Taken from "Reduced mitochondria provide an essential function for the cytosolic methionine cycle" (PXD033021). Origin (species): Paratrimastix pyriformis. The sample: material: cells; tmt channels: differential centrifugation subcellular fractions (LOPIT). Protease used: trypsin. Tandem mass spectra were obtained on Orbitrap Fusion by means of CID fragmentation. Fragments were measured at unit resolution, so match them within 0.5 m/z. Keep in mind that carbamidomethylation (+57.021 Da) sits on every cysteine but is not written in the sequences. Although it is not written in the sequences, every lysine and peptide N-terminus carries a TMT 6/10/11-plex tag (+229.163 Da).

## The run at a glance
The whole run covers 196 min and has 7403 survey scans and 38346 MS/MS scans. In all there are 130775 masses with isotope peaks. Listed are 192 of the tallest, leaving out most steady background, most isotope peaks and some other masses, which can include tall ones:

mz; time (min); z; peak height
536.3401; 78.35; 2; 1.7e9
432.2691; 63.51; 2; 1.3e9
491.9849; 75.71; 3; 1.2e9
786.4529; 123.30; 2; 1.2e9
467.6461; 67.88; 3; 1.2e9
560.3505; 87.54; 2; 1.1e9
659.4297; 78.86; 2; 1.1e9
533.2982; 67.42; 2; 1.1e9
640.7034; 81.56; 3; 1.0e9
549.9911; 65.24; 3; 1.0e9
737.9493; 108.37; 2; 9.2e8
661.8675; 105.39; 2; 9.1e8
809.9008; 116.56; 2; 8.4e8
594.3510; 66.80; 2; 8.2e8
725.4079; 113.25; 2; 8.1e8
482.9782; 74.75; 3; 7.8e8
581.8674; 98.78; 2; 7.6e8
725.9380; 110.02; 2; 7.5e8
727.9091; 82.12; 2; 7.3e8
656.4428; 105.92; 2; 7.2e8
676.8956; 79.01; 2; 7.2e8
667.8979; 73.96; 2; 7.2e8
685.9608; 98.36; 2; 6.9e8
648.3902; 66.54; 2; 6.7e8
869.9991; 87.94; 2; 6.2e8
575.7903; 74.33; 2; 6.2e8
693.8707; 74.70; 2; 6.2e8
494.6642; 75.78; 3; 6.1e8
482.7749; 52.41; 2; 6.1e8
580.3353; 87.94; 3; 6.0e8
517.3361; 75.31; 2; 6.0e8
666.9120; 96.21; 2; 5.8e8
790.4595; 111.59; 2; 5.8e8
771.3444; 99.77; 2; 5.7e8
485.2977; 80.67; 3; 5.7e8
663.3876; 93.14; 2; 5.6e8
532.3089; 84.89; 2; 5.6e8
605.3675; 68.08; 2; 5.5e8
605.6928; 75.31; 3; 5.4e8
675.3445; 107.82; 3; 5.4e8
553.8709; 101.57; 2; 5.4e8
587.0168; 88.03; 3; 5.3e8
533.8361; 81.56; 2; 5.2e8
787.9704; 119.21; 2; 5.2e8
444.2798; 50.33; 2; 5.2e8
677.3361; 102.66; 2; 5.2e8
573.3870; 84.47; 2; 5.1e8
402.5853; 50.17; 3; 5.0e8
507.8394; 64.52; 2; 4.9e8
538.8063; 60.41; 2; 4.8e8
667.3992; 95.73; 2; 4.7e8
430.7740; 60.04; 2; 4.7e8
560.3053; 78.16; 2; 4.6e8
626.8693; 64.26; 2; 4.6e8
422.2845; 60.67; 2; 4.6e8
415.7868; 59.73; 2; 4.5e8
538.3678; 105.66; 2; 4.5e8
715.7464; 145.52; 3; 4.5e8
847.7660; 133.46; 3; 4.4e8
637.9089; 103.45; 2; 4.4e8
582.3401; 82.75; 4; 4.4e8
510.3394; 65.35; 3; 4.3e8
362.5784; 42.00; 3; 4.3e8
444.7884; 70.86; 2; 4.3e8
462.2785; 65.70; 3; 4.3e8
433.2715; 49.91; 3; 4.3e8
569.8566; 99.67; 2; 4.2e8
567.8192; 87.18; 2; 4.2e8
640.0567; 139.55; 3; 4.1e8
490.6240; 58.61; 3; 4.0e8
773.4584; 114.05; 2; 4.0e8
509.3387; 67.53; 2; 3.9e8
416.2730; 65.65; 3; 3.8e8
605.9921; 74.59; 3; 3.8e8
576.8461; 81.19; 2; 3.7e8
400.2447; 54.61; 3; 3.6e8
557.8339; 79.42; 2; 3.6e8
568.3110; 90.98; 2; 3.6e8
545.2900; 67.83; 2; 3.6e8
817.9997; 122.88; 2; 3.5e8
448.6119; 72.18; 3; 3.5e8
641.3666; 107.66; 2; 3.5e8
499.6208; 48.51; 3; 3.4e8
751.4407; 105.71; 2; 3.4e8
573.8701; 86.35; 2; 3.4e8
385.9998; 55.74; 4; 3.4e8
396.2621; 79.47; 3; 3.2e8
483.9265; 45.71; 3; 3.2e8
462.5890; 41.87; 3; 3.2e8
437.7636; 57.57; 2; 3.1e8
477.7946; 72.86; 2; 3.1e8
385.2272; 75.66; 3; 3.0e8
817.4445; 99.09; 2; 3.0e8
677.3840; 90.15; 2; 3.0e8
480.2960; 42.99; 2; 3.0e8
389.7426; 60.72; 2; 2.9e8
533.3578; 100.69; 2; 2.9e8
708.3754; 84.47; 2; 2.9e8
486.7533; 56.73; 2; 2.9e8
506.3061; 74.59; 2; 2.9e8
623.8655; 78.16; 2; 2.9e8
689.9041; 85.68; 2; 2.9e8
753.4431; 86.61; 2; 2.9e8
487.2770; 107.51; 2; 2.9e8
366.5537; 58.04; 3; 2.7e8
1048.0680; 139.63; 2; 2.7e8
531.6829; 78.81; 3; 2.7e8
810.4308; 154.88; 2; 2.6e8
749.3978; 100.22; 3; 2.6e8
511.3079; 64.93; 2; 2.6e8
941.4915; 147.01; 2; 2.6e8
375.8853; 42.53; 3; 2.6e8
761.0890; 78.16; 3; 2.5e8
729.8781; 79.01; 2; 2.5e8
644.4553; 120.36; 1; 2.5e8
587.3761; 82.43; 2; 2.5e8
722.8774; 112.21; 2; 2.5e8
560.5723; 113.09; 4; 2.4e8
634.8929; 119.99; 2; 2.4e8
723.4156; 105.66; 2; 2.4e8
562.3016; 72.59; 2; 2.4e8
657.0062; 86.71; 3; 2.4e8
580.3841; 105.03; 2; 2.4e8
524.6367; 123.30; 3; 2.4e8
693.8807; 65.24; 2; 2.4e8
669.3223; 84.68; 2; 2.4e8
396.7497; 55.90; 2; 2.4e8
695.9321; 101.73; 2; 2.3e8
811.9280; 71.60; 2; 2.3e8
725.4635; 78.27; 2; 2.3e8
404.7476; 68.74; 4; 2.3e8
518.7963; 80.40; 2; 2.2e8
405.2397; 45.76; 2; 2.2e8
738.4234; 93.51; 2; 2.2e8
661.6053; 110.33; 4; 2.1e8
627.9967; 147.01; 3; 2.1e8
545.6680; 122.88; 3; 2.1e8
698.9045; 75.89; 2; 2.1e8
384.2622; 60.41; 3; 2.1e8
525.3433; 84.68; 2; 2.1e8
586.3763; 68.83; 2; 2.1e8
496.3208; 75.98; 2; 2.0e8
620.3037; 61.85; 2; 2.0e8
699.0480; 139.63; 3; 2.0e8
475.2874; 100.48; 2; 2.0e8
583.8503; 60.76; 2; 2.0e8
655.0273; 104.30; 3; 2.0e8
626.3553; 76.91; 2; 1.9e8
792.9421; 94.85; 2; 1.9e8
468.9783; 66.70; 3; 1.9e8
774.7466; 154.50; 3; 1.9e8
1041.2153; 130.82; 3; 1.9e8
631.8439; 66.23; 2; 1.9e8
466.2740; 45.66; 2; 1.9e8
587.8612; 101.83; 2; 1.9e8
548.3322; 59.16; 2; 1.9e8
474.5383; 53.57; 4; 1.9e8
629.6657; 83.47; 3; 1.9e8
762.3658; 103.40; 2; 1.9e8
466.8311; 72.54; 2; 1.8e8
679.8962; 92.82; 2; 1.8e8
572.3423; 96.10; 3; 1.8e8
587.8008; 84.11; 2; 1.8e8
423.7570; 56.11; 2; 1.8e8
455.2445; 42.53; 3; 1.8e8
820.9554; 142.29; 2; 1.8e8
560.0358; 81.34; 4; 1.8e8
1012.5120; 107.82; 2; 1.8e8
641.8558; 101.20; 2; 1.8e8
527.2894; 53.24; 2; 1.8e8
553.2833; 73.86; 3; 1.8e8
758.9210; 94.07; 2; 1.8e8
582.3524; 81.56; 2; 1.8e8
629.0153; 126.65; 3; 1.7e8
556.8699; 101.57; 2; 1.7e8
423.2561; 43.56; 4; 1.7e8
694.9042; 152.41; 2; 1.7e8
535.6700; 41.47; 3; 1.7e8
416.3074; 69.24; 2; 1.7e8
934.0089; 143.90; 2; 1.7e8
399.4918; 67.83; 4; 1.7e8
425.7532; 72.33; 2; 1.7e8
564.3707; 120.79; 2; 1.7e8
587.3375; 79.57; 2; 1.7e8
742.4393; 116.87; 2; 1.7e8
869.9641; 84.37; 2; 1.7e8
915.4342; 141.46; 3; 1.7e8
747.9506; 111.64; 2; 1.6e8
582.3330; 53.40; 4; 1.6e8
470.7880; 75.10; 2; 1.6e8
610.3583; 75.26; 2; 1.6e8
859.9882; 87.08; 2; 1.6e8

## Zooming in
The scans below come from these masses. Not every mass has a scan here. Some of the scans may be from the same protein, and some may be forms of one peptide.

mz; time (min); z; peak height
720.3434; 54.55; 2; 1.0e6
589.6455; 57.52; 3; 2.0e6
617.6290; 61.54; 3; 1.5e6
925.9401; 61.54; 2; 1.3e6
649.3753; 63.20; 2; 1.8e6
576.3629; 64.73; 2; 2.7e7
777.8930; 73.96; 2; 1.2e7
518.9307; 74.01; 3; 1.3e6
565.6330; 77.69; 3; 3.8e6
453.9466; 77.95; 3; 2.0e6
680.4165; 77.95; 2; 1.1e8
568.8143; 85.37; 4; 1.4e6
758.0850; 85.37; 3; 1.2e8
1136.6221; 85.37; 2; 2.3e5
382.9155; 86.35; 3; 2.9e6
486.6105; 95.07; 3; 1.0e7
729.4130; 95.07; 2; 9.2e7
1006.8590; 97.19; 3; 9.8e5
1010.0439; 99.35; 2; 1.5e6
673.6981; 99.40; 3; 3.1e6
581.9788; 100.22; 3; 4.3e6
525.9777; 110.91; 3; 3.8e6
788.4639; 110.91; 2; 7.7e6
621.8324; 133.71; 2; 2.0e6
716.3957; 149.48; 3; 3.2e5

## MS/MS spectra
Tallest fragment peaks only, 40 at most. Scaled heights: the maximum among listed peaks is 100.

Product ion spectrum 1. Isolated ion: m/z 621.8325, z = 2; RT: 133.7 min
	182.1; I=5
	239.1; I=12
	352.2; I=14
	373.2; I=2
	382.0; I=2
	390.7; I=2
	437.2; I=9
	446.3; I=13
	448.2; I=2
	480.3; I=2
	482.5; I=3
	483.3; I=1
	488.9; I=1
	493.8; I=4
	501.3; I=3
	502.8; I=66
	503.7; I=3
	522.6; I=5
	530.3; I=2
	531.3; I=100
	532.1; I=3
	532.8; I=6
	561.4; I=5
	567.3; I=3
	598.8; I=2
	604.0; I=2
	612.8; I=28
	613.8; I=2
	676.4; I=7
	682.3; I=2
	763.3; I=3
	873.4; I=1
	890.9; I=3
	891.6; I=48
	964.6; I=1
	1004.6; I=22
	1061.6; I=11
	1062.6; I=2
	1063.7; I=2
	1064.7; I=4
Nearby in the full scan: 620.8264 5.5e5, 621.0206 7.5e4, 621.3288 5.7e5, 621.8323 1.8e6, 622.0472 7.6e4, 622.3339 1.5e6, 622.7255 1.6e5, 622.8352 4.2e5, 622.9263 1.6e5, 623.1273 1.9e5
Top hit: AFLDSQLGY
Conf.: confident
From: YgeY family selenium metabolism-linked hydrolase (PAPYR_7431, A0ABQ8UGZ3)
Ion assignments:
	182.1; I=5 (y1)
	239.1; I=12 (y2)
	352.2; I=14 (y3)
	373.2; I=2 (?)
	382.0; I=2 (?)
	390.7; I=2 (?)
	437.2; I=9 (?)
	446.3; I=13 (?)
	448.2; I=2 (?)
	480.3; I=2 (y4)
	482.5; I=3 (?)
	483.3; I=1 (?)
	488.9; I=1 (?)
	493.8; I=4 (?)
	501.3; I=3 (?)
	502.8; I=66 (?)
	503.7; I=3 (?)
	522.6; I=5 (?)
	530.3; I=2 (?)
	531.3; I=100 (?)
	532.1; I=3 (?)
	532.8; I=6 (?)
	561.4; I=5 (b3)
	567.3; I=3 (y5)
	598.8; I=2 (?)
	604.0; I=2 (?)
	612.8; I=28 (parent-18^2+)
	613.8; I=2 (?)
	676.4; I=7 (b4)
	682.3; I=2 (?)
	763.3; I=3 (b5)
	873.4; I=1 (?)
	890.9; I=3 (?)
	891.6; I=48 (b6)
	964.6; I=1 (?)
	1004.6; I=22 (b7)
	1061.6; I=11 (b8)
	1062.6; I=2 (b8 13C)
	1063.7; I=2 (?)
	1064.7; I=4 (?)

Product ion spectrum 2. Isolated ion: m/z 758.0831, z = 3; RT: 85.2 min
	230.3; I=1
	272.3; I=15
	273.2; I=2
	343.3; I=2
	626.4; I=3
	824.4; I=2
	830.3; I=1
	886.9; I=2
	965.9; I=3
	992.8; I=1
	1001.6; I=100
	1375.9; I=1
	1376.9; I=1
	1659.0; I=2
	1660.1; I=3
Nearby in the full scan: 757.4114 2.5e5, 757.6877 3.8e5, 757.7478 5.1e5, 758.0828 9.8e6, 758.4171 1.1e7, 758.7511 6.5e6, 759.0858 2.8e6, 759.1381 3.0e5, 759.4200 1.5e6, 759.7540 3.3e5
Top hit: IPADYVNKPVSEGGDPR
Conf.: fairly confident
From: YgeY family selenium metabolism-linked hydrolase (PAPYR_7431, A0ABQ8UGZ3)
Ion assignments:
	230.3; I=1 (?)
	272.3; I=15 (y2)
	273.2; I=2 (?)
	343.3; I=2 (b1)
	626.4; I=3 (b4)
	824.4; I=2 (y13^2+)
	830.3; I=1 (?)
	886.9; I=2 (?)
	965.9; I=3 (y16^2+)
	992.8; I=1 (?)
	1001.6; I=100 (?)
	1375.9; I=1 (?)
	1376.9; I=1 (?)
	1659.0; I=2 (?)
	1660.1; I=3 (?)

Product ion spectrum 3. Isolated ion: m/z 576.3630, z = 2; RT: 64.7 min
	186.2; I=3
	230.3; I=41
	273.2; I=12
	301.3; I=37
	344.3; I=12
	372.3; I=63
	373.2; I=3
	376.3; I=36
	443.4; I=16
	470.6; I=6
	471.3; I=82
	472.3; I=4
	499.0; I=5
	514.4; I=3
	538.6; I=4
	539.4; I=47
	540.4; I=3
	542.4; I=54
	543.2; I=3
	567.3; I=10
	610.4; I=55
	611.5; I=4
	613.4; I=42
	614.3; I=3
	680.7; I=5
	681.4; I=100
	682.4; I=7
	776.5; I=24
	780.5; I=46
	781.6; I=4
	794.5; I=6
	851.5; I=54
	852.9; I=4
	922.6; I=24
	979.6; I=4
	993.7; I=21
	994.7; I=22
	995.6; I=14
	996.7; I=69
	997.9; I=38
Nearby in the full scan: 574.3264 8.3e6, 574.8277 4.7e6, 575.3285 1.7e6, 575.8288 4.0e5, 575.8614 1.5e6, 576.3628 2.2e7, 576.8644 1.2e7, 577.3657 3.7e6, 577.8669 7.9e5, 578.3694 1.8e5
Top hit: AAVAAYK
Conf.: confident
From: YgeY family selenium metabolism-linked hydrolase (PAPYR_7431, A0ABQ8UGZ3)
Ion assignments:
	186.2; I=3 (?)
	230.3; I=41 (?)
	273.2; I=12 (a1)
	301.3; I=37 (b1)
	344.3; I=12 (a2)
	372.3; I=63 (b2)
	373.2; I=3 (b2 13C)
	376.3; I=36 (y1)
	443.4; I=16 (a3)
	470.6; I=6 (?)
	471.3; I=82 (b3)
	472.3; I=4 (b3 13C)
	499.0; I=5 (?)
	514.4; I=3 (a4)
	538.6; I=4 (?)
	539.4; I=47 (y2)
	540.4; I=3 (y2 13C)
	542.4; I=54 (b4)
	543.2; I=3 (b4 13C)
	567.3; I=10 (parent-18^2+)
	610.4; I=55 (y3)
	611.5; I=4 (y3 13C)
	613.4; I=42 (b5)
	614.3; I=3 (b5 13C)
	680.7; I=5 (?)
	681.4; I=100 (y4)
	682.4; I=7 (y4 13C)
	776.5; I=24 (b6)
	780.5; I=46 (y5)
	781.6; I=4 (y5 13C)
	794.5; I=6 (?)
	851.5; I=54 (y6)
	852.9; I=4 (?)
	922.6; I=24 (?)
	979.6; I=4 (?)
	993.7; I=21 (?)
	994.7; I=22 (?)
	995.6; I=14 (?)
	996.7; I=69 (?)
	997.9; I=38 (?)

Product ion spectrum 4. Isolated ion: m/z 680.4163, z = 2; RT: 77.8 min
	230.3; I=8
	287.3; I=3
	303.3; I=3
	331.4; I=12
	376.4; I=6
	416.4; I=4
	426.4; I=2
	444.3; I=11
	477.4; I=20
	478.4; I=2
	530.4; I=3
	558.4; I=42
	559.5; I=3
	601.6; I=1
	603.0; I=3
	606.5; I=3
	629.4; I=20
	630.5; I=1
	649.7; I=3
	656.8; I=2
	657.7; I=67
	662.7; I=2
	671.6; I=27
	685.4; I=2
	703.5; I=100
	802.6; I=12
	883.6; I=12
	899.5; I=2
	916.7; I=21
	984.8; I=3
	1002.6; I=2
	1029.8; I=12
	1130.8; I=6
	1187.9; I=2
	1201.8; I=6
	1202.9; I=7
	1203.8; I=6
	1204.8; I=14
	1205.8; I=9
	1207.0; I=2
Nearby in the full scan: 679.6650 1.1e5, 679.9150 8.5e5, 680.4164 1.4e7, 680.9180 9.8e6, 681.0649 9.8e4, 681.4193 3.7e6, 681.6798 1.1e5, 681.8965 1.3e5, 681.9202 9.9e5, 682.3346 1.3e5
Top hit: TINVPETK
Conf.: confident
From: YgeY family selenium metabolism-linked hydrolase (PAPYR_7431, A0ABQ8UGZ3)
Ion assignments:
	230.3; I=8 (?)
	287.3; I=3 (?)
	303.3; I=3 (a1)
	331.4; I=12 (b1)
	376.4; I=6 (y1)
	416.4; I=4 (a2)
	426.4; I=2 (b2-18)
	444.3; I=11 (b2)
	477.4; I=20 (y2)
	478.4; I=2 (y2 13C)
	530.4; I=3 (a3)
	558.4; I=42 (b3)
	559.5; I=3 (b3 13C)
	601.6; I=1 (?)
	603.0; I=3 (?)
	606.5; I=3 (y3)
	629.4; I=20 (?)
	630.5; I=1 (?)
	649.7; I=3 (?)
	656.8; I=2 (?)
	657.7; I=67 (b4)
	662.7; I=2 (?)
	671.6; I=27 (parent-18^2+)
	685.4; I=2 (?)
	703.5; I=100 (y4)
	802.6; I=12 (y5)
	883.6; I=12 (b6)
	899.5; I=2 (y6-17)
	916.7; I=21 (y6)
	984.8; I=3 (b7)
	1002.6; I=2 (?)
	1029.8; I=12 (y7)
	1130.8; I=6 (?)
	1187.9; I=2 (?)
	1201.8; I=6 (?)
	1202.9; I=7 (?)
	1203.8; I=6 (?)
	1204.8; I=14 (?)
	1205.8; I=9 (?)
	1207.0; I=2 (?)

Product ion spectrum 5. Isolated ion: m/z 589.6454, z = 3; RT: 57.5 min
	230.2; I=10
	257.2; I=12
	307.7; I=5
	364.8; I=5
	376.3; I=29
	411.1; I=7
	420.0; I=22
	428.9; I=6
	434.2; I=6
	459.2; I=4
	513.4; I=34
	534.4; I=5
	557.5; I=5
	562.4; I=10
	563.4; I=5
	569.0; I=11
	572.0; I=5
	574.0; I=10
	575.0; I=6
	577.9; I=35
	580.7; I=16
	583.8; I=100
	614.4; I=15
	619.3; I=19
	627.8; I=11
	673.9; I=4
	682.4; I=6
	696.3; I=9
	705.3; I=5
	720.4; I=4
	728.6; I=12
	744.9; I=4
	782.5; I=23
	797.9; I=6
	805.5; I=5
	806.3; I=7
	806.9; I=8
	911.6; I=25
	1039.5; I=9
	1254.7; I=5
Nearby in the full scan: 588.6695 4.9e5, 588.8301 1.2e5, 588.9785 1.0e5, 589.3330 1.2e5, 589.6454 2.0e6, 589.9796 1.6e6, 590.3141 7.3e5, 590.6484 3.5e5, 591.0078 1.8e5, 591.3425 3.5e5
Top hit: GFGAGYEQNTHK
Conf.: confident
From: YgeY family selenium metabolism-linked hydrolase (PAPYR_7431, A0ABQ8UGZ3)
Ion assignments:
	230.2; I=10 (?)
	257.2; I=12 (y2^2+)
	307.7; I=5 (y3^2+)
	364.8; I=5 (y4^2+)
	376.3; I=29 (y1)
	411.1; I=7 (?)
	420.0; I=22 (?)
	428.9; I=6 (y5^2+)
	434.2; I=6 (b2)
	459.2; I=4 (?)
	513.4; I=34 (y2)
	534.4; I=5 (a4)
	557.5; I=5 (?)
	562.4; I=10 (b4)
	563.4; I=5 (b4 13C)
	569.0; I=11 (?)
	572.0; I=5 (?)
	574.0; I=10 (?)
	575.0; I=6 (?)
	577.9; I=35 (?)
	580.7; I=16 (?)
	583.8; I=100 (parent-18^3+)
	614.4; I=15 (y3)
	619.3; I=19 (b5 or b10-18^2+)
	627.8; I=11 (b10^2+)
	673.9; I=4 (?)
	682.4; I=6 (?)
	696.3; I=9 (b11^2+)
	705.3; I=5 (?)
	720.4; I=4 (?)
	728.6; I=12 (y4)
	744.9; I=4 (?)
	782.5; I=23 (b6)
	797.9; I=6 (?)
	805.5; I=5 (?)
	806.3; I=7 (?)
	806.9; I=8 (?)
	911.6; I=25 (b7)
	1039.5; I=9 (b8)
	1254.7; I=5 (b10)

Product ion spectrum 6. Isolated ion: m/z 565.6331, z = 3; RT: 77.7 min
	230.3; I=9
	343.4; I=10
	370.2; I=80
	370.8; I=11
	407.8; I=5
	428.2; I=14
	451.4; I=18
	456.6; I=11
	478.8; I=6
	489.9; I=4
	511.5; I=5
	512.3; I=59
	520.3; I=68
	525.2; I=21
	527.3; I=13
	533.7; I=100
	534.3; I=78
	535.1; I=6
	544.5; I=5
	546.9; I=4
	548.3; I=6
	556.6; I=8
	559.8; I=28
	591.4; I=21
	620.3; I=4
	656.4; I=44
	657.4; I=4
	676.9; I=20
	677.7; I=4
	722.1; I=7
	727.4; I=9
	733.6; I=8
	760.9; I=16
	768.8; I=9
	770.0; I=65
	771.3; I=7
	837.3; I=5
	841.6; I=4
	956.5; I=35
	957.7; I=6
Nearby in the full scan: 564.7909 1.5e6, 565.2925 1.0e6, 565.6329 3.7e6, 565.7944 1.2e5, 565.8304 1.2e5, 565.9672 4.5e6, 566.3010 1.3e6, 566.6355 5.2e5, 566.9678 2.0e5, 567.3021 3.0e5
Top hit: IIAEANDMYNRR
Conf.: confident
From: YgeY family selenium metabolism-linked hydrolase (PAPYR_7431, A0ABQ8UGZ3)
Ion assignments:
	230.3; I=9 (?)
	343.4; I=10 (b1)
	370.2; I=80 (y5^2+)
	370.8; I=11 (?)
	407.8; I=5 (?)
	428.2; I=14 (y3-17 or y6^2+)
	451.4; I=18 (?)
	456.6; I=11 (?)
	478.8; I=6 (b7^2+)
	489.9; I=4 (?)
	511.5; I=5 (?)
	512.3; I=59 (?)
	520.3; I=68 (y8^2+)
	525.2; I=21 (?)
	527.3; I=13 (b3)
	533.7; I=100 (?)
	534.3; I=78 (?)
	535.1; I=6 (?)
	544.5; I=5 (b8^2+)
	546.9; I=4 (?)
	548.3; I=6 (?)
	556.6; I=8 (?)
	559.8; I=28 (parent-18^3+)
	591.4; I=21 (y4-17)
	620.3; I=4 (y10^2+)
	656.4; I=44 (b4)
	657.4; I=4 (b4 13C)
	676.9; I=20 (y11^2+)
	677.7; I=4 (?)
	722.1; I=7 (?)
	727.4; I=9 (b5)
	733.6; I=8 (?)
	760.9; I=16 (b11^2+)
	768.8; I=9 (?)
	770.0; I=65 (?)
	771.3; I=7 (?)
	837.3; I=5 (y6-17)
	841.6; I=4 (b6)
	956.5; I=35 (b7)
	957.7; I=6 (?)

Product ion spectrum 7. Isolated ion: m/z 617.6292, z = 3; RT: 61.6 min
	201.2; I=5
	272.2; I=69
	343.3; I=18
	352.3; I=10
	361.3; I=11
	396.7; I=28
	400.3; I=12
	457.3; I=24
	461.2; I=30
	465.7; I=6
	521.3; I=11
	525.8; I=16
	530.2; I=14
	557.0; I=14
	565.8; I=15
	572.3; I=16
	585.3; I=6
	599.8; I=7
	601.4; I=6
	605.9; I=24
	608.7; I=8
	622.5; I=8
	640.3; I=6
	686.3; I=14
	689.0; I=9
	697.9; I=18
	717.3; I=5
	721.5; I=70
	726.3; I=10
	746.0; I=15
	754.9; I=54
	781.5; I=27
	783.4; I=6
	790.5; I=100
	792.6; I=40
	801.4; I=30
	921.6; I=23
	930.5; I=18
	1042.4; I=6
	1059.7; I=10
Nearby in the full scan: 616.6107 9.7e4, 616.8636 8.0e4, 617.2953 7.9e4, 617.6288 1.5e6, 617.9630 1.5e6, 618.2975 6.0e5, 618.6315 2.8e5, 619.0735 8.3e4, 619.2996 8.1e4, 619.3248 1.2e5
Top hit: AYGTVAEEDNDGGAPR
Conf.: confident
From: YgeY family selenium metabolism-linked hydrolase (PAPYR_7431, A0ABQ8UGZ3)
Ion assignments:
	201.2; I=5 (?)
	272.2; I=69 (y2)
	343.3; I=18 (y3)
	352.3; I=10 (?)
	361.3; I=11 (b5^2+)
	396.7; I=28 (?)
	400.3; I=12 (y4)
	457.3; I=24 (y5)
	461.2; I=30 (b7^2+)
	465.7; I=6 (y9^2+)
	521.3; I=11 (b3)
	525.8; I=16 (b8^2+)
	530.2; I=14 (y10^2+)
	557.0; I=14 (y11-18^2+)
	565.8; I=15 (y11^2+)
	572.3; I=16 (y6)
	585.3; I=6 (?)
	599.8; I=7 (?)
	601.4; I=6 (?)
	605.9; I=24 (?)
	608.7; I=8 (?)
	622.5; I=8 (b4)
	640.3; I=6 (b10^2+)
	686.3; I=14 (y7)
	689.0; I=9 (b11-18^2+)
	697.9; I=18 (b11^2+)
	717.3; I=5 (b12-18^2+)
	721.5; I=70 (b5)
	726.3; I=10 (b12^2+)
	746.0; I=15 (b13-18^2+)
	754.9; I=54 (b13^2+)
	781.5; I=27 (b14-18^2+)
	783.4; I=6 (y8-18)
	790.5; I=100 (b14^2+)
	792.6; I=40 (b6)
	801.4; I=30 (y8)
	921.6; I=23 (b7)
	930.5; I=18 (y9)
	1042.4; I=6 (y10-17)
	1059.7; I=10 (?)

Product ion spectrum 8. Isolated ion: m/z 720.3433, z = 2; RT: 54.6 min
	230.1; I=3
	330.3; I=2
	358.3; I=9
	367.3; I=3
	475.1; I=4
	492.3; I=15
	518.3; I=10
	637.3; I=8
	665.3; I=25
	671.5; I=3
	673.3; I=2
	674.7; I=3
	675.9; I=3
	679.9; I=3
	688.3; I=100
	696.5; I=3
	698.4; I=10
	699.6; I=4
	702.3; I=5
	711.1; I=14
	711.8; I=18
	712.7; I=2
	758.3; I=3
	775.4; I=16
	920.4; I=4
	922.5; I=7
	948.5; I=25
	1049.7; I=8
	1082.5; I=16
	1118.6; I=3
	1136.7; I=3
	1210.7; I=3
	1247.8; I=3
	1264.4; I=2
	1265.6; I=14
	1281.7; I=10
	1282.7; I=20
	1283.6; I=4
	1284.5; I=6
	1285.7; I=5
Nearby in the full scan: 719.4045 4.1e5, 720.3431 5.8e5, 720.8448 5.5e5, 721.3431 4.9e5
Top hit: QCFPGETSER
Conf.: confident
From: At2g23090-like zinc-binding domain-containing protein (PAPYR_4991, A0ABQ8UNU9)
Ion assignments:
	230.1; I=3 (?)
	330.3; I=2 (a1)
	358.3; I=9 (b1)
	367.3; I=3 (?)
	475.1; I=4 (?)
	492.3; I=15 (y4)
	518.3; I=10 (b2)
	637.3; I=8 (a3)
	665.3; I=25 (b3)
	671.5; I=3 (?)
	673.3; I=2 (?)
	674.7; I=3 (?)
	675.9; I=3 (?)
	679.9; I=3 (?)
	688.3; I=100 (?)
	696.5; I=3 (?)
	698.4; I=10 (?)
	699.6; I=4 (?)
	702.3; I=5 (?)
	711.1; I=14 (parent-18^2+)
	711.8; I=18 (?)
	712.7; I=2 (?)
	758.3; I=3 (y7-17)
	775.4; I=16 (y7)
	920.4; I=4 (?)
	922.5; I=7 (y8)
	948.5; I=25 (b6)
	1049.7; I=8 (b7)
	1082.5; I=16 (y9)
	1118.6; I=3 (b8-18)
	1136.7; I=3 (b8)
	1210.7; I=3 (?)
	1247.8; I=3 (?)
	1264.4; I=2 (?)
	1265.6; I=14 (b9)
	1281.7; I=10 (?)
	1282.7; I=20 (?)
	1283.6; I=4 (?)
	1284.5; I=6 (?)
	1285.7; I=5 (?)

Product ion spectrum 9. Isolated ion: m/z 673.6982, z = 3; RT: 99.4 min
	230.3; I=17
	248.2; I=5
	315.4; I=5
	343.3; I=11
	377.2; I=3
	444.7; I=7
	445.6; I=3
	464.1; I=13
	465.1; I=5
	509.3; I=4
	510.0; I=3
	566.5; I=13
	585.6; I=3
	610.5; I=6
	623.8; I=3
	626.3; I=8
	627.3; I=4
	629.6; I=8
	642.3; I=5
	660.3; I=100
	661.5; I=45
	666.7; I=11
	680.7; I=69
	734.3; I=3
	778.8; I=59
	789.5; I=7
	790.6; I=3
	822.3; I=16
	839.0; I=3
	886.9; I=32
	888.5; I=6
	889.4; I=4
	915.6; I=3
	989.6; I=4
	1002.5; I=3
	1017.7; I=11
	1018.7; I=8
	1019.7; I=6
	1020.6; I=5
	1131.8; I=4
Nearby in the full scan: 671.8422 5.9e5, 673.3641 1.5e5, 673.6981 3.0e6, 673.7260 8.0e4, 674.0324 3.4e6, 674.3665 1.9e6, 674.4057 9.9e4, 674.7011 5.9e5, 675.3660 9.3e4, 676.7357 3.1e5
Against scan 2, the neutral mass is about 253.15 Da lighter. The peaks in common include that scan's b1 and b4. Moved by the same mass, divided by the ion's charge: scan 2's y16^2+ to 839.0 (y14^2+ here).
Top hit: IPADYVNKPVSEGGD
Conf.: confident
From: YgeY family selenium metabolism-linked hydrolase (PAPYR_7431, A0ABQ8UGZ3)
Ion assignments:
	230.3; I=17 (?)
	248.2; I=5 (y3)
	315.4; I=5 (a1)
	343.3; I=11 (b1)
	377.2; I=3 (y4)
	444.7; I=7 (?)
	445.6; I=3 (?)
	464.1; I=13 (y5)
	465.1; I=5 (y5 13C)
	509.3; I=4 (y8^2+)
	510.0; I=3 (?)
	566.5; I=13 (y9^2+)
	585.6; I=3 (?)
	610.5; I=6 (?)
	623.8; I=3 (?)
	626.3; I=8 (b4)
	627.3; I=4 (b4 13C)
	629.6; I=8 (?)
	642.3; I=5 (y7-18)
	660.3; I=100 (y7)
	661.5; I=45 (?)
	666.7; I=11 (?)
	680.7; I=69 (b8^2+)
	734.3; I=3 (?)
	778.8; I=59 (b10^2+)
	789.5; I=7 (b5)
	790.6; I=3 (?)
	822.3; I=16 (b11^2+)
	839.0; I=3 (y14^2+)
	886.9; I=32 (b12^2+)
	888.5; I=6 (b6)
	889.4; I=4 (b6 13C)
	915.6; I=3 (?)
	989.6; I=4 (?)
	1002.5; I=3 (b7)
	1017.7; I=11 (y8)
	1018.7; I=8 (y8 13C)
	1019.7; I=6 (?)
	1020.6; I=5 (?)
	1131.8; I=4 (y9)

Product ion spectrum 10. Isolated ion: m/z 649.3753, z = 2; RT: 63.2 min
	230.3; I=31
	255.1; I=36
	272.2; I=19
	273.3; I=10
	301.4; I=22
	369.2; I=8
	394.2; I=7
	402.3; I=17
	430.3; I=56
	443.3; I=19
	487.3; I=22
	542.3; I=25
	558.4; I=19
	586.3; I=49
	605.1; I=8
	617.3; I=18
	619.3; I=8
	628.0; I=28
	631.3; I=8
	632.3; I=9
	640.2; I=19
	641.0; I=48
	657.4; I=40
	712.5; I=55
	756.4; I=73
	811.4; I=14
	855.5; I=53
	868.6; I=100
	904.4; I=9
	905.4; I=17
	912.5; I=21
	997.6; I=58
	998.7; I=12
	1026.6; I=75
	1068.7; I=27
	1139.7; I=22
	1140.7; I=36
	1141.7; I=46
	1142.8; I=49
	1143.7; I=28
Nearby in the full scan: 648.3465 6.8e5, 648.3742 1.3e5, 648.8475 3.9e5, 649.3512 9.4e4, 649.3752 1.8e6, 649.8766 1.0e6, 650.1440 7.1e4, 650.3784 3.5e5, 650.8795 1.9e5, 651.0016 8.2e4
Top hit: AEGVAVVGNPR
Conf.: confident
From: Lactoylglutathione lyase (PAPYR_6614, A0ABQ8UEX3)
Ion assignments:
	230.3; I=31 (?)
	255.1; I=36 (y2-17)
	272.2; I=19 (y2)
	273.3; I=10 (?)
	301.4; I=22 (b1)
	369.2; I=8 (y3-17)
	394.2; I=7 (?)
	402.3; I=17 (a2)
	430.3; I=56 (b2)
	443.3; I=19 (y4)
	487.3; I=22 (b3)
	542.3; I=25 (y5)
	558.4; I=19 (a4)
	586.3; I=49 (b4)
	605.1; I=8 (?)
	617.3; I=18 (?)
	619.3; I=8 (?)
	628.0; I=28 (?)
	631.3; I=8 (?)
	632.3; I=9 (?)
	640.2; I=19 (?)
	641.0; I=48 (?)
	657.4; I=40 (b5)
	712.5; I=55 (y7)
	756.4; I=73 (b6)
	811.4; I=14 (y8)
	855.5; I=53 (b7)
	868.6; I=100 (y9)
	904.4; I=9 (?)
	905.4; I=17 (?)
	912.5; I=21 (b8)
	997.6; I=58 (y10)
	998.7; I=12 (y10 13C)
	1026.6; I=75 (b9)
	1068.7; I=27 (?)
	1139.7; I=22 (?)
	1140.7; I=36 (?)
	1141.7; I=46 (?)
	1142.8; I=49 (?)
	1143.7; I=28 (?)

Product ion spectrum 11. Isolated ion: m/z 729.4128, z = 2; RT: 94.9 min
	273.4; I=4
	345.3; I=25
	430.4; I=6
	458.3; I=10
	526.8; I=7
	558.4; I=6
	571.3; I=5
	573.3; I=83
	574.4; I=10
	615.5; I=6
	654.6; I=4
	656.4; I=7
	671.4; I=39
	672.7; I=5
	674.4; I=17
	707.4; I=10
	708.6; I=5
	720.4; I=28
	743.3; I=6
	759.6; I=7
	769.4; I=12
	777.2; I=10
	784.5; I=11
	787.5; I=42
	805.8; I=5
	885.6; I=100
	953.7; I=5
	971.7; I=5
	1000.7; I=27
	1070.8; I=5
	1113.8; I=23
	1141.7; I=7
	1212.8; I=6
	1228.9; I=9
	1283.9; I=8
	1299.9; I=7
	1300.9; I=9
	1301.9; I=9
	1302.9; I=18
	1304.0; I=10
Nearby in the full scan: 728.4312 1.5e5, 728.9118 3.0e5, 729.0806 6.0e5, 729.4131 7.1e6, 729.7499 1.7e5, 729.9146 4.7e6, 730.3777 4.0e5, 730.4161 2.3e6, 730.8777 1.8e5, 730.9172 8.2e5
Top hit: DIDTLPSVAAAR
Conf.: confident
From: YgeY family selenium metabolism-linked hydrolase (PAPYR_7431, A0ABQ8UGZ3)
Ion assignments:
	273.4; I=4 (?)
	345.3; I=25 (b1)
	430.4; I=6 (a2)
	458.3; I=10 (b2)
	526.8; I=7 (?)
	558.4; I=6 (?)
	571.3; I=5 (?)
	573.3; I=83 (b3)
	574.4; I=10 (y6)
	615.5; I=6 (?)
	654.6; I=4 (?)
	656.4; I=7 (b4-18)
	671.4; I=39 (y7)
	672.7; I=5 (?)
	674.4; I=17 (b4)
	707.4; I=10 (?)
	708.6; I=5 (?)
	720.4; I=28 (parent-18^2+)
	743.3; I=6 (?)
	759.6; I=7 (a5)
	769.4; I=12 (b5-18)
	777.2; I=10 (?)
	784.5; I=11 (y8)
	787.5; I=42 (b5)
	805.8; I=5 (?)
	885.6; I=100 (y9)
	953.7; I=5 (b7-18)
	971.7; I=5 (b7)
	1000.7; I=27 (y10)
	1070.8; I=5 (b8)
	1113.8; I=23 (y11)
	1141.7; I=7 (b9)
	1212.8; I=6 (b10)
	1228.9; I=9 (?)
	1283.9; I=8 (b11)
	1299.9; I=7 (?)
	1300.9; I=9 (?)
	1301.9; I=9 (?)
	1302.9; I=18 (?)
	1304.0; I=10 (?)

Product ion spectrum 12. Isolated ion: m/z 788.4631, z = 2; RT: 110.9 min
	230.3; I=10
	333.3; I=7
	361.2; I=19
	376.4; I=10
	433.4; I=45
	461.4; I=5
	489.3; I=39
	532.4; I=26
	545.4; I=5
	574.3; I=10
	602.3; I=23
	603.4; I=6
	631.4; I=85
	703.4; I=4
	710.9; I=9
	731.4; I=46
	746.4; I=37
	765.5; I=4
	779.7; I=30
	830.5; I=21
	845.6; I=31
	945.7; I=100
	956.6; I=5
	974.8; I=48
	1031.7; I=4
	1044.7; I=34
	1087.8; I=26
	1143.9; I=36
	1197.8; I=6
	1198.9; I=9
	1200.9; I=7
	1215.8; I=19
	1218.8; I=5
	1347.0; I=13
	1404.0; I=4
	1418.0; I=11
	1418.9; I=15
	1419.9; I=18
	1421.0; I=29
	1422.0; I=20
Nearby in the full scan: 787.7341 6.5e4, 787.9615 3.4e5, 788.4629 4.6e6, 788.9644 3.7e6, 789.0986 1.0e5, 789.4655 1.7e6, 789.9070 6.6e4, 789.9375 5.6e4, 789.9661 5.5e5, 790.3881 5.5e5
Top hit: MQIEVDVVGK
Conf.: confident
From: YgeY family selenium metabolism-linked hydrolase (PAPYR_7431, A0ABQ8UGZ3)
Ion assignments:
	230.3; I=10 (?)
	333.3; I=7 (a1)
	361.2; I=19 (b1)
	376.4; I=10 (y1)
	433.4; I=45 (y2)
	461.4; I=5 (a2)
	489.3; I=39 (b2)
	532.4; I=26 (y3)
	545.4; I=5 (?)
	574.3; I=10 (a3)
	602.3; I=23 (b3)
	603.4; I=6 (b3 13C)
	631.4; I=85 (y4)
	703.4; I=4 (a4)
	710.9; I=9 (?)
	731.4; I=46 (b4)
	746.4; I=37 (y5)
	765.5; I=4 (?)
	779.7; I=30 (parent-18^2+)
	830.5; I=21 (b5)
	845.6; I=31 (y6)
	945.7; I=100 (b6)
	956.6; I=5 (y7-18)
	974.8; I=48 (y7)
	1031.7; I=4 (?)
	1044.7; I=34 (b7)
	1087.8; I=26 (y8)
	1143.9; I=36 (b8)
	1197.8; I=6 (y9-18)
	1198.9; I=9 (y9-17)
	1200.9; I=7 (b9)
	1215.8; I=19 (y9)
	1218.8; I=5 (?)
	1347.0; I=13 (?)
	1404.0; I=4 (?)
	1418.0; I=11 (?)
	1418.9; I=15 (?)
	1419.9; I=18 (?)
	1421.0; I=29 (?)
	1422.0; I=20 (?)

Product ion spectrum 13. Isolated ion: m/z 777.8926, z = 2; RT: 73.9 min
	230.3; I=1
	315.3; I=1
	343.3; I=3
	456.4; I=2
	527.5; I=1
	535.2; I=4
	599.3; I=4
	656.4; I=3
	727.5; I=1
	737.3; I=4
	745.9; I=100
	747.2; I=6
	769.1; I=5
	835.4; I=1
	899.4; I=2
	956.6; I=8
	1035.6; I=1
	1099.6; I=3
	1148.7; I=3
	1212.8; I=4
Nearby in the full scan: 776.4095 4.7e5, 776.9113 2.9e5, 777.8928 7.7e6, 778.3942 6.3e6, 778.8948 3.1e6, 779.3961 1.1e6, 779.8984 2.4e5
Against scan 6, the neutral mass is about 140.11 Da lighter. Recurring here: that scan's b1, b3, b4, b5 and b7.
Top hit: IIAEANDM[Oxidation]YNR
Conf.: confident
From: YgeY family selenium metabolism-linked hydrolase (PAPYR_7431, A0ABQ8UGZ3)
Ion assignments:
	230.3; I=1 (?)
	315.3; I=1 (a1)
	343.3; I=3 (b1)
	456.4; I=2 (b2)
	527.5; I=1 (b3)
	535.2; I=4 (?)
	599.3; I=4 (y4)
	656.4; I=3 (b4)
	727.5; I=1 (b5)
	737.3; I=4 (?)
	745.9; I=100 (?)
	747.2; I=6 (?)
	769.1; I=5 (parent-18^2+)
	835.4; I=1 (?)
	899.4; I=2 (?)
	956.6; I=8 (b7)
	1035.6; I=1 (?)
	1099.6; I=3 (y9)
	1148.7; I=3 (?)
	1212.8; I=4 (?)

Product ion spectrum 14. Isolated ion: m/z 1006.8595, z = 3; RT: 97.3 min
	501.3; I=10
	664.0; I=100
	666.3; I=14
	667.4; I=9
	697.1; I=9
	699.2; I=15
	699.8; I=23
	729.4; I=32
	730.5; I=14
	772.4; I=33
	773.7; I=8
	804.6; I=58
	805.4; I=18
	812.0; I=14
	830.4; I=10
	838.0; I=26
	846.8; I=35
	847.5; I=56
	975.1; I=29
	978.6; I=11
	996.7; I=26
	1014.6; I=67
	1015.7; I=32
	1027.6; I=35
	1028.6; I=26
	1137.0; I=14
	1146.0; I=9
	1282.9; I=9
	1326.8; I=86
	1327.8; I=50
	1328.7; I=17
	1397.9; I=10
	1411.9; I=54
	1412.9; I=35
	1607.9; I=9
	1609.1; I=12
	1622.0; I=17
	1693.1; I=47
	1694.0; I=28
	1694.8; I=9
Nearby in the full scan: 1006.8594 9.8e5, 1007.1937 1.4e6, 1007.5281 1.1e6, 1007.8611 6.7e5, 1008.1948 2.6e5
Top hit: VTAPSSPGTPSAEPLAPSQPSTPTENIR
Conf.: fairly confident
From: Polymerase nucleotidyl transferase domain-containing protein (PAPYR_3392, A0ABQ8UMG3)
Ion assignments:
	501.3; I=10 (b3)
	664.0; I=100 (y12^2+)
	666.3; I=14 (?)
	667.4; I=9 (?)
	697.1; I=9 (?)
	699.2; I=15 (?)
	699.8; I=23 (y13^2+)
	729.4; I=32 (y6)
	730.5; I=14 (y6 13C)
	772.4; I=33 (b6)
	773.7; I=8 (?)
	804.6; I=58 (y15^2+)
	805.4; I=18 (?)
	812.0; I=14 (?)
	830.4; I=10 (y7)
	838.0; I=26 (?)
	846.8; I=35 (b16^2+)
	847.5; I=56 (?)
	975.1; I=29 (?)
	978.6; I=11 (?)
	996.7; I=26 (y19^2+)
	1014.6; I=67 (y9)
	1015.7; I=32 (y9 13C)
	1027.6; I=35 (b9)
	1028.6; I=26 (b9 13C)
	1137.0; I=14 (b22-18^2+)
	1146.0; I=9 (b22^2+)
	1282.9; I=9 (b12)
	1326.8; I=86 (y12)
	1327.8; I=50 (y12 13C)
	1328.7; I=17 (?)
	1397.9; I=10 (y13)
	1411.9; I=54 (b13)
	1412.9; I=35 (b13 13C)
	1607.9; I=9 (y15)
	1609.1; I=12 (?)
	1622.0; I=17 (b15)
	1693.1; I=47 (b16)
	1694.0; I=28 (b16 13C)
	1694.8; I=9 (?)

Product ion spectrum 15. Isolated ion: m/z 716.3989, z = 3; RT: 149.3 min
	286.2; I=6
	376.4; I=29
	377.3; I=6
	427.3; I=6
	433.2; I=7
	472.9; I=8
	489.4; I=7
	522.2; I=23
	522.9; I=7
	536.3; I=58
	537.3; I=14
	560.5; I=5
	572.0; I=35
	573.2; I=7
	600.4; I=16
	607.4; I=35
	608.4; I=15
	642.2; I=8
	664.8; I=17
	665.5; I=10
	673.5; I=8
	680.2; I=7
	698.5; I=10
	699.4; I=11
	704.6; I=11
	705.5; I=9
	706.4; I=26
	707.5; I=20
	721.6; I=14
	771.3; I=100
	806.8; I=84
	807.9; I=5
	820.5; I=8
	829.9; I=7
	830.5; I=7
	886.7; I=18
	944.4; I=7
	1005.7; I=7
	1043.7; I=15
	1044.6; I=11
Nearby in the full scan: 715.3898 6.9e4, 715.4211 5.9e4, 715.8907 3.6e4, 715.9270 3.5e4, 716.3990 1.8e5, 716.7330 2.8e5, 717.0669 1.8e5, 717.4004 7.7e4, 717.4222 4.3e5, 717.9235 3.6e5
Top hit: GTADQ[Deamidated]LAGVVGEIVACK
Conf.: leaning
From: YgeY family selenium metabolism-linked hydrolase (PAPYR_7431, A0ABQ8UGZ3), if the peptide is right
Ion assignments:
	286.2; I=6 (?)
	376.4; I=29 (y1)
	377.3; I=6 (y1 13C)
	427.3; I=6 (?)
	433.2; I=7 (?)
	472.9; I=8 (b8^2+)
	489.4; I=7 (?)
	522.2; I=23 (b9^2+)
	522.9; I=7 (?)
	536.3; I=58 (y2)
	537.3; I=14 (y2 13C)
	560.5; I=5 (?)
	572.0; I=35 (b10^2+)
	573.2; I=7 (?)
	600.4; I=16 (b11^2+)
	607.4; I=35 (y3)
	608.4; I=15 (y3 13C)
	642.2; I=8 (?)
	664.8; I=17 (b12^2+)
	665.5; I=10 (?)
	673.5; I=8 (?)
	680.2; I=7 (?)
	698.5; I=10 (?)
	699.4; I=11 (?)
	704.6; I=11 (?)
	705.5; I=9 (?)
	706.4; I=26 (y4)
	707.5; I=20 (?)
	721.6; I=14 (b13^2+)
	771.3; I=100 (b14^2+)
	806.8; I=84 (b15^2+)
	807.9; I=5 (?)
	820.5; I=8 (?)
	829.9; I=7 (?)
	830.5; I=7 (?)
	886.7; I=18 (b16^2+)
	944.4; I=7 (b8)
	1005.7; I=7 (y7)
	1043.7; I=15 (b9)
	1044.6; I=11 (b9 13C)

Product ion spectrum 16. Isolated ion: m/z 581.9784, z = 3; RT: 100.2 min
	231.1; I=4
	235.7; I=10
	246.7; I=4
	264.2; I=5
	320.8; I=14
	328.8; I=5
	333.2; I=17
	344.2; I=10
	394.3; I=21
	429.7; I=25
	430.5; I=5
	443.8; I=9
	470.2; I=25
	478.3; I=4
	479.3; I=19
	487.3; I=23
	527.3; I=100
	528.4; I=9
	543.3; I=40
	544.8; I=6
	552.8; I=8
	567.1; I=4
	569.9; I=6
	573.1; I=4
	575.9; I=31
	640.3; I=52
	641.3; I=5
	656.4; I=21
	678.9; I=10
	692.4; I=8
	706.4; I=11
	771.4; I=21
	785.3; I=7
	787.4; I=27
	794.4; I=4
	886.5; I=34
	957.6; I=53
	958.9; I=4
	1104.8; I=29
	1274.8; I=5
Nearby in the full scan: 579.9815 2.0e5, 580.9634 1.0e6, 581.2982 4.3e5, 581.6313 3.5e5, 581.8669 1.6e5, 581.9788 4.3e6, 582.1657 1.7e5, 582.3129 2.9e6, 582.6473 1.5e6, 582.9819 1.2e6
Top hit: EAILDDAFLGHGTR
Conf.: confident
From: YgeY family selenium metabolism-linked hydrolase (PAPYR_7431, A0ABQ8UGZ3)
Ion assignments:
	231.1; I=4 (?)
	235.7; I=10 (y4^2+)
	246.7; I=4 (?)
	264.2; I=5 (y5^2+)
	320.8; I=14 (y6^2+)
	328.8; I=5 (b4^2+)
	333.2; I=17 (y3)
	344.2; I=10 (?)
	394.3; I=21 (y7^2+)
	429.7; I=25 (y8^2+)
	430.5; I=5 (?)
	443.8; I=9 (b6^2+)
	470.2; I=25 (y4)
	478.3; I=4 (y9-18^2+)
	479.3; I=19 (b7^2+)
	487.3; I=23 (y9^2+)
	527.3; I=100 (y5)
	528.4; I=9 (y5 13C)
	543.3; I=40 (b3)
	544.8; I=6 (y10^2+)
	552.8; I=8 (b8^2+)
	567.1; I=4 (?)
	569.9; I=6 (?)
	573.1; I=4 (?)
	575.9; I=31 (parent-18^3+)
	640.3; I=52 (y6)
	641.3; I=5 (y6 13C)
	656.4; I=21 (b4)
	678.9; I=10 (?)
	692.4; I=8 (?)
	706.4; I=11 (b11^2+)
	771.4; I=21 (b5)
	785.3; I=7 (b13^2+)
	787.4; I=27 (y7)
	794.4; I=4 (?)
	886.5; I=34 (b6)
	957.6; I=53 (b7)
	958.9; I=4 (?)
	1104.8; I=29 (?)
	1274.8; I=5 (b10)

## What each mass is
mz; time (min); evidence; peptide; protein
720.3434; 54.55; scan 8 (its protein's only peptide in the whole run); QCFPGETSER; At2g23090-like zinc-binding domain-containing protein (A0ABQ8UNU9) (rests on one peptide)
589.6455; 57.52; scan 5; GFGAGYEQNTHK; YgeY family selenium metabolism-linked hydrolase (A0ABQ8UGZ3)
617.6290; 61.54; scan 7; AYGTVAEEDNDGGAPR; YgeY family selenium metabolism-linked hydrolase (A0ABQ8UGZ3)
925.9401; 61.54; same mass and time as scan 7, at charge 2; AYGTVAEEDNDGGAPR; YgeY family selenium metabolism-linked hydrolase (A0ABQ8UGZ3)
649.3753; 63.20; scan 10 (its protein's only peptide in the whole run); AEGVAVVGNPR; Lactoylglutathione lyase (A0ABQ8UEX3) (rests on one peptide)
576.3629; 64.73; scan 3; AAVAAYK; YgeY family selenium metabolism-linked hydrolase (A0ABQ8UGZ3)
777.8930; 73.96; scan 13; IIAEANDM[Oxidation]YNR; YgeY family selenium metabolism-linked hydrolase (A0ABQ8UGZ3)
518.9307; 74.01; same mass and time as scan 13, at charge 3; IIAEANDM[Oxidation]YNR; YgeY family selenium metabolism-linked hydrolase (A0ABQ8UGZ3)
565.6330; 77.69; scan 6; IIAEANDMYNRR; YgeY family selenium metabolism-linked hydrolase (A0ABQ8UGZ3)
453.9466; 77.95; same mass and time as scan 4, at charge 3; TINVPETK; YgeY family selenium metabolism-linked hydrolase (A0ABQ8UGZ3)
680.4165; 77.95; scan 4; TINVPETK; YgeY family selenium metabolism-linked hydrolase (A0ABQ8UGZ3)
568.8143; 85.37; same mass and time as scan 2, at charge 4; IPADYVNKPVSEGGDPR; YgeY family selenium metabolism-linked hydrolase (A0ABQ8UGZ3)
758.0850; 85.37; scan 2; IPADYVNKPVSEGGDPR; YgeY family selenium metabolism-linked hydrolase (A0ABQ8UGZ3)
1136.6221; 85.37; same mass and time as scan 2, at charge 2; IPADYVNKPVSEGGDPR; YgeY family selenium metabolism-linked hydrolase (A0ABQ8UGZ3)
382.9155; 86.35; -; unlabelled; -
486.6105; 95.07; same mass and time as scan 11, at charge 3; DIDTLPSVAAAR; YgeY family selenium metabolism-linked hydrolase (A0ABQ8UGZ3)
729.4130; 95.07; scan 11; DIDTLPSVAAAR; YgeY family selenium metabolism-linked hydrolase (A0ABQ8UGZ3)
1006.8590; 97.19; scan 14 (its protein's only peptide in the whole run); VTAPSSPGTPSAEPLAPSQPSTPTENIR; Polymerase nucleotidyl transferase domain-containing protein (A0ABQ8UMG3) (rests on one peptide)
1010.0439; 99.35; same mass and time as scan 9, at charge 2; IPADYVNKPVSEGGD; YgeY family selenium metabolism-linked hydrolase (A0ABQ8UGZ3)
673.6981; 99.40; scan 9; IPADYVNKPVSEGGD; YgeY family selenium metabolism-linked hydrolase (A0ABQ8UGZ3)
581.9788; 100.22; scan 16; EAILDDAFLGHGTR; YgeY family selenium metabolism-linked hydrolase (A0ABQ8UGZ3)
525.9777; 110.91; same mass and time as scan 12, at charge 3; MQIEVDVVGK; YgeY family selenium metabolism-linked hydrolase (A0ABQ8UGZ3)
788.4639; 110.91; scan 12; MQIEVDVVGK; YgeY family selenium metabolism-linked hydrolase (A0ABQ8UGZ3)
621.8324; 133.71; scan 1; AFLDSQLGY; YgeY family selenium metabolism-linked hydrolase (A0ABQ8UGZ3)
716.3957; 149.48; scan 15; GTADQ[Deamidated]LAGVVGEIVACK (uncertain); YgeY family selenium metabolism-linked hydrolase (A0ABQ8UGZ3), if the peptide is right

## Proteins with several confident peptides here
- Scans 1, 2, 3, 4, 5, 6, 7, 9, 11, 12, 13 and 16: 12 peptides of YgeY family selenium metabolism-linked hydrolase (PAPYR_7431, A0ABQ8UGZ3). These scans cover residues 28-44, 140-148, 197-212, 255-264, 284-309, 348-359, 402-408, 452-459 and 474-485 of its 519 residues. Scan 15 may belong here too.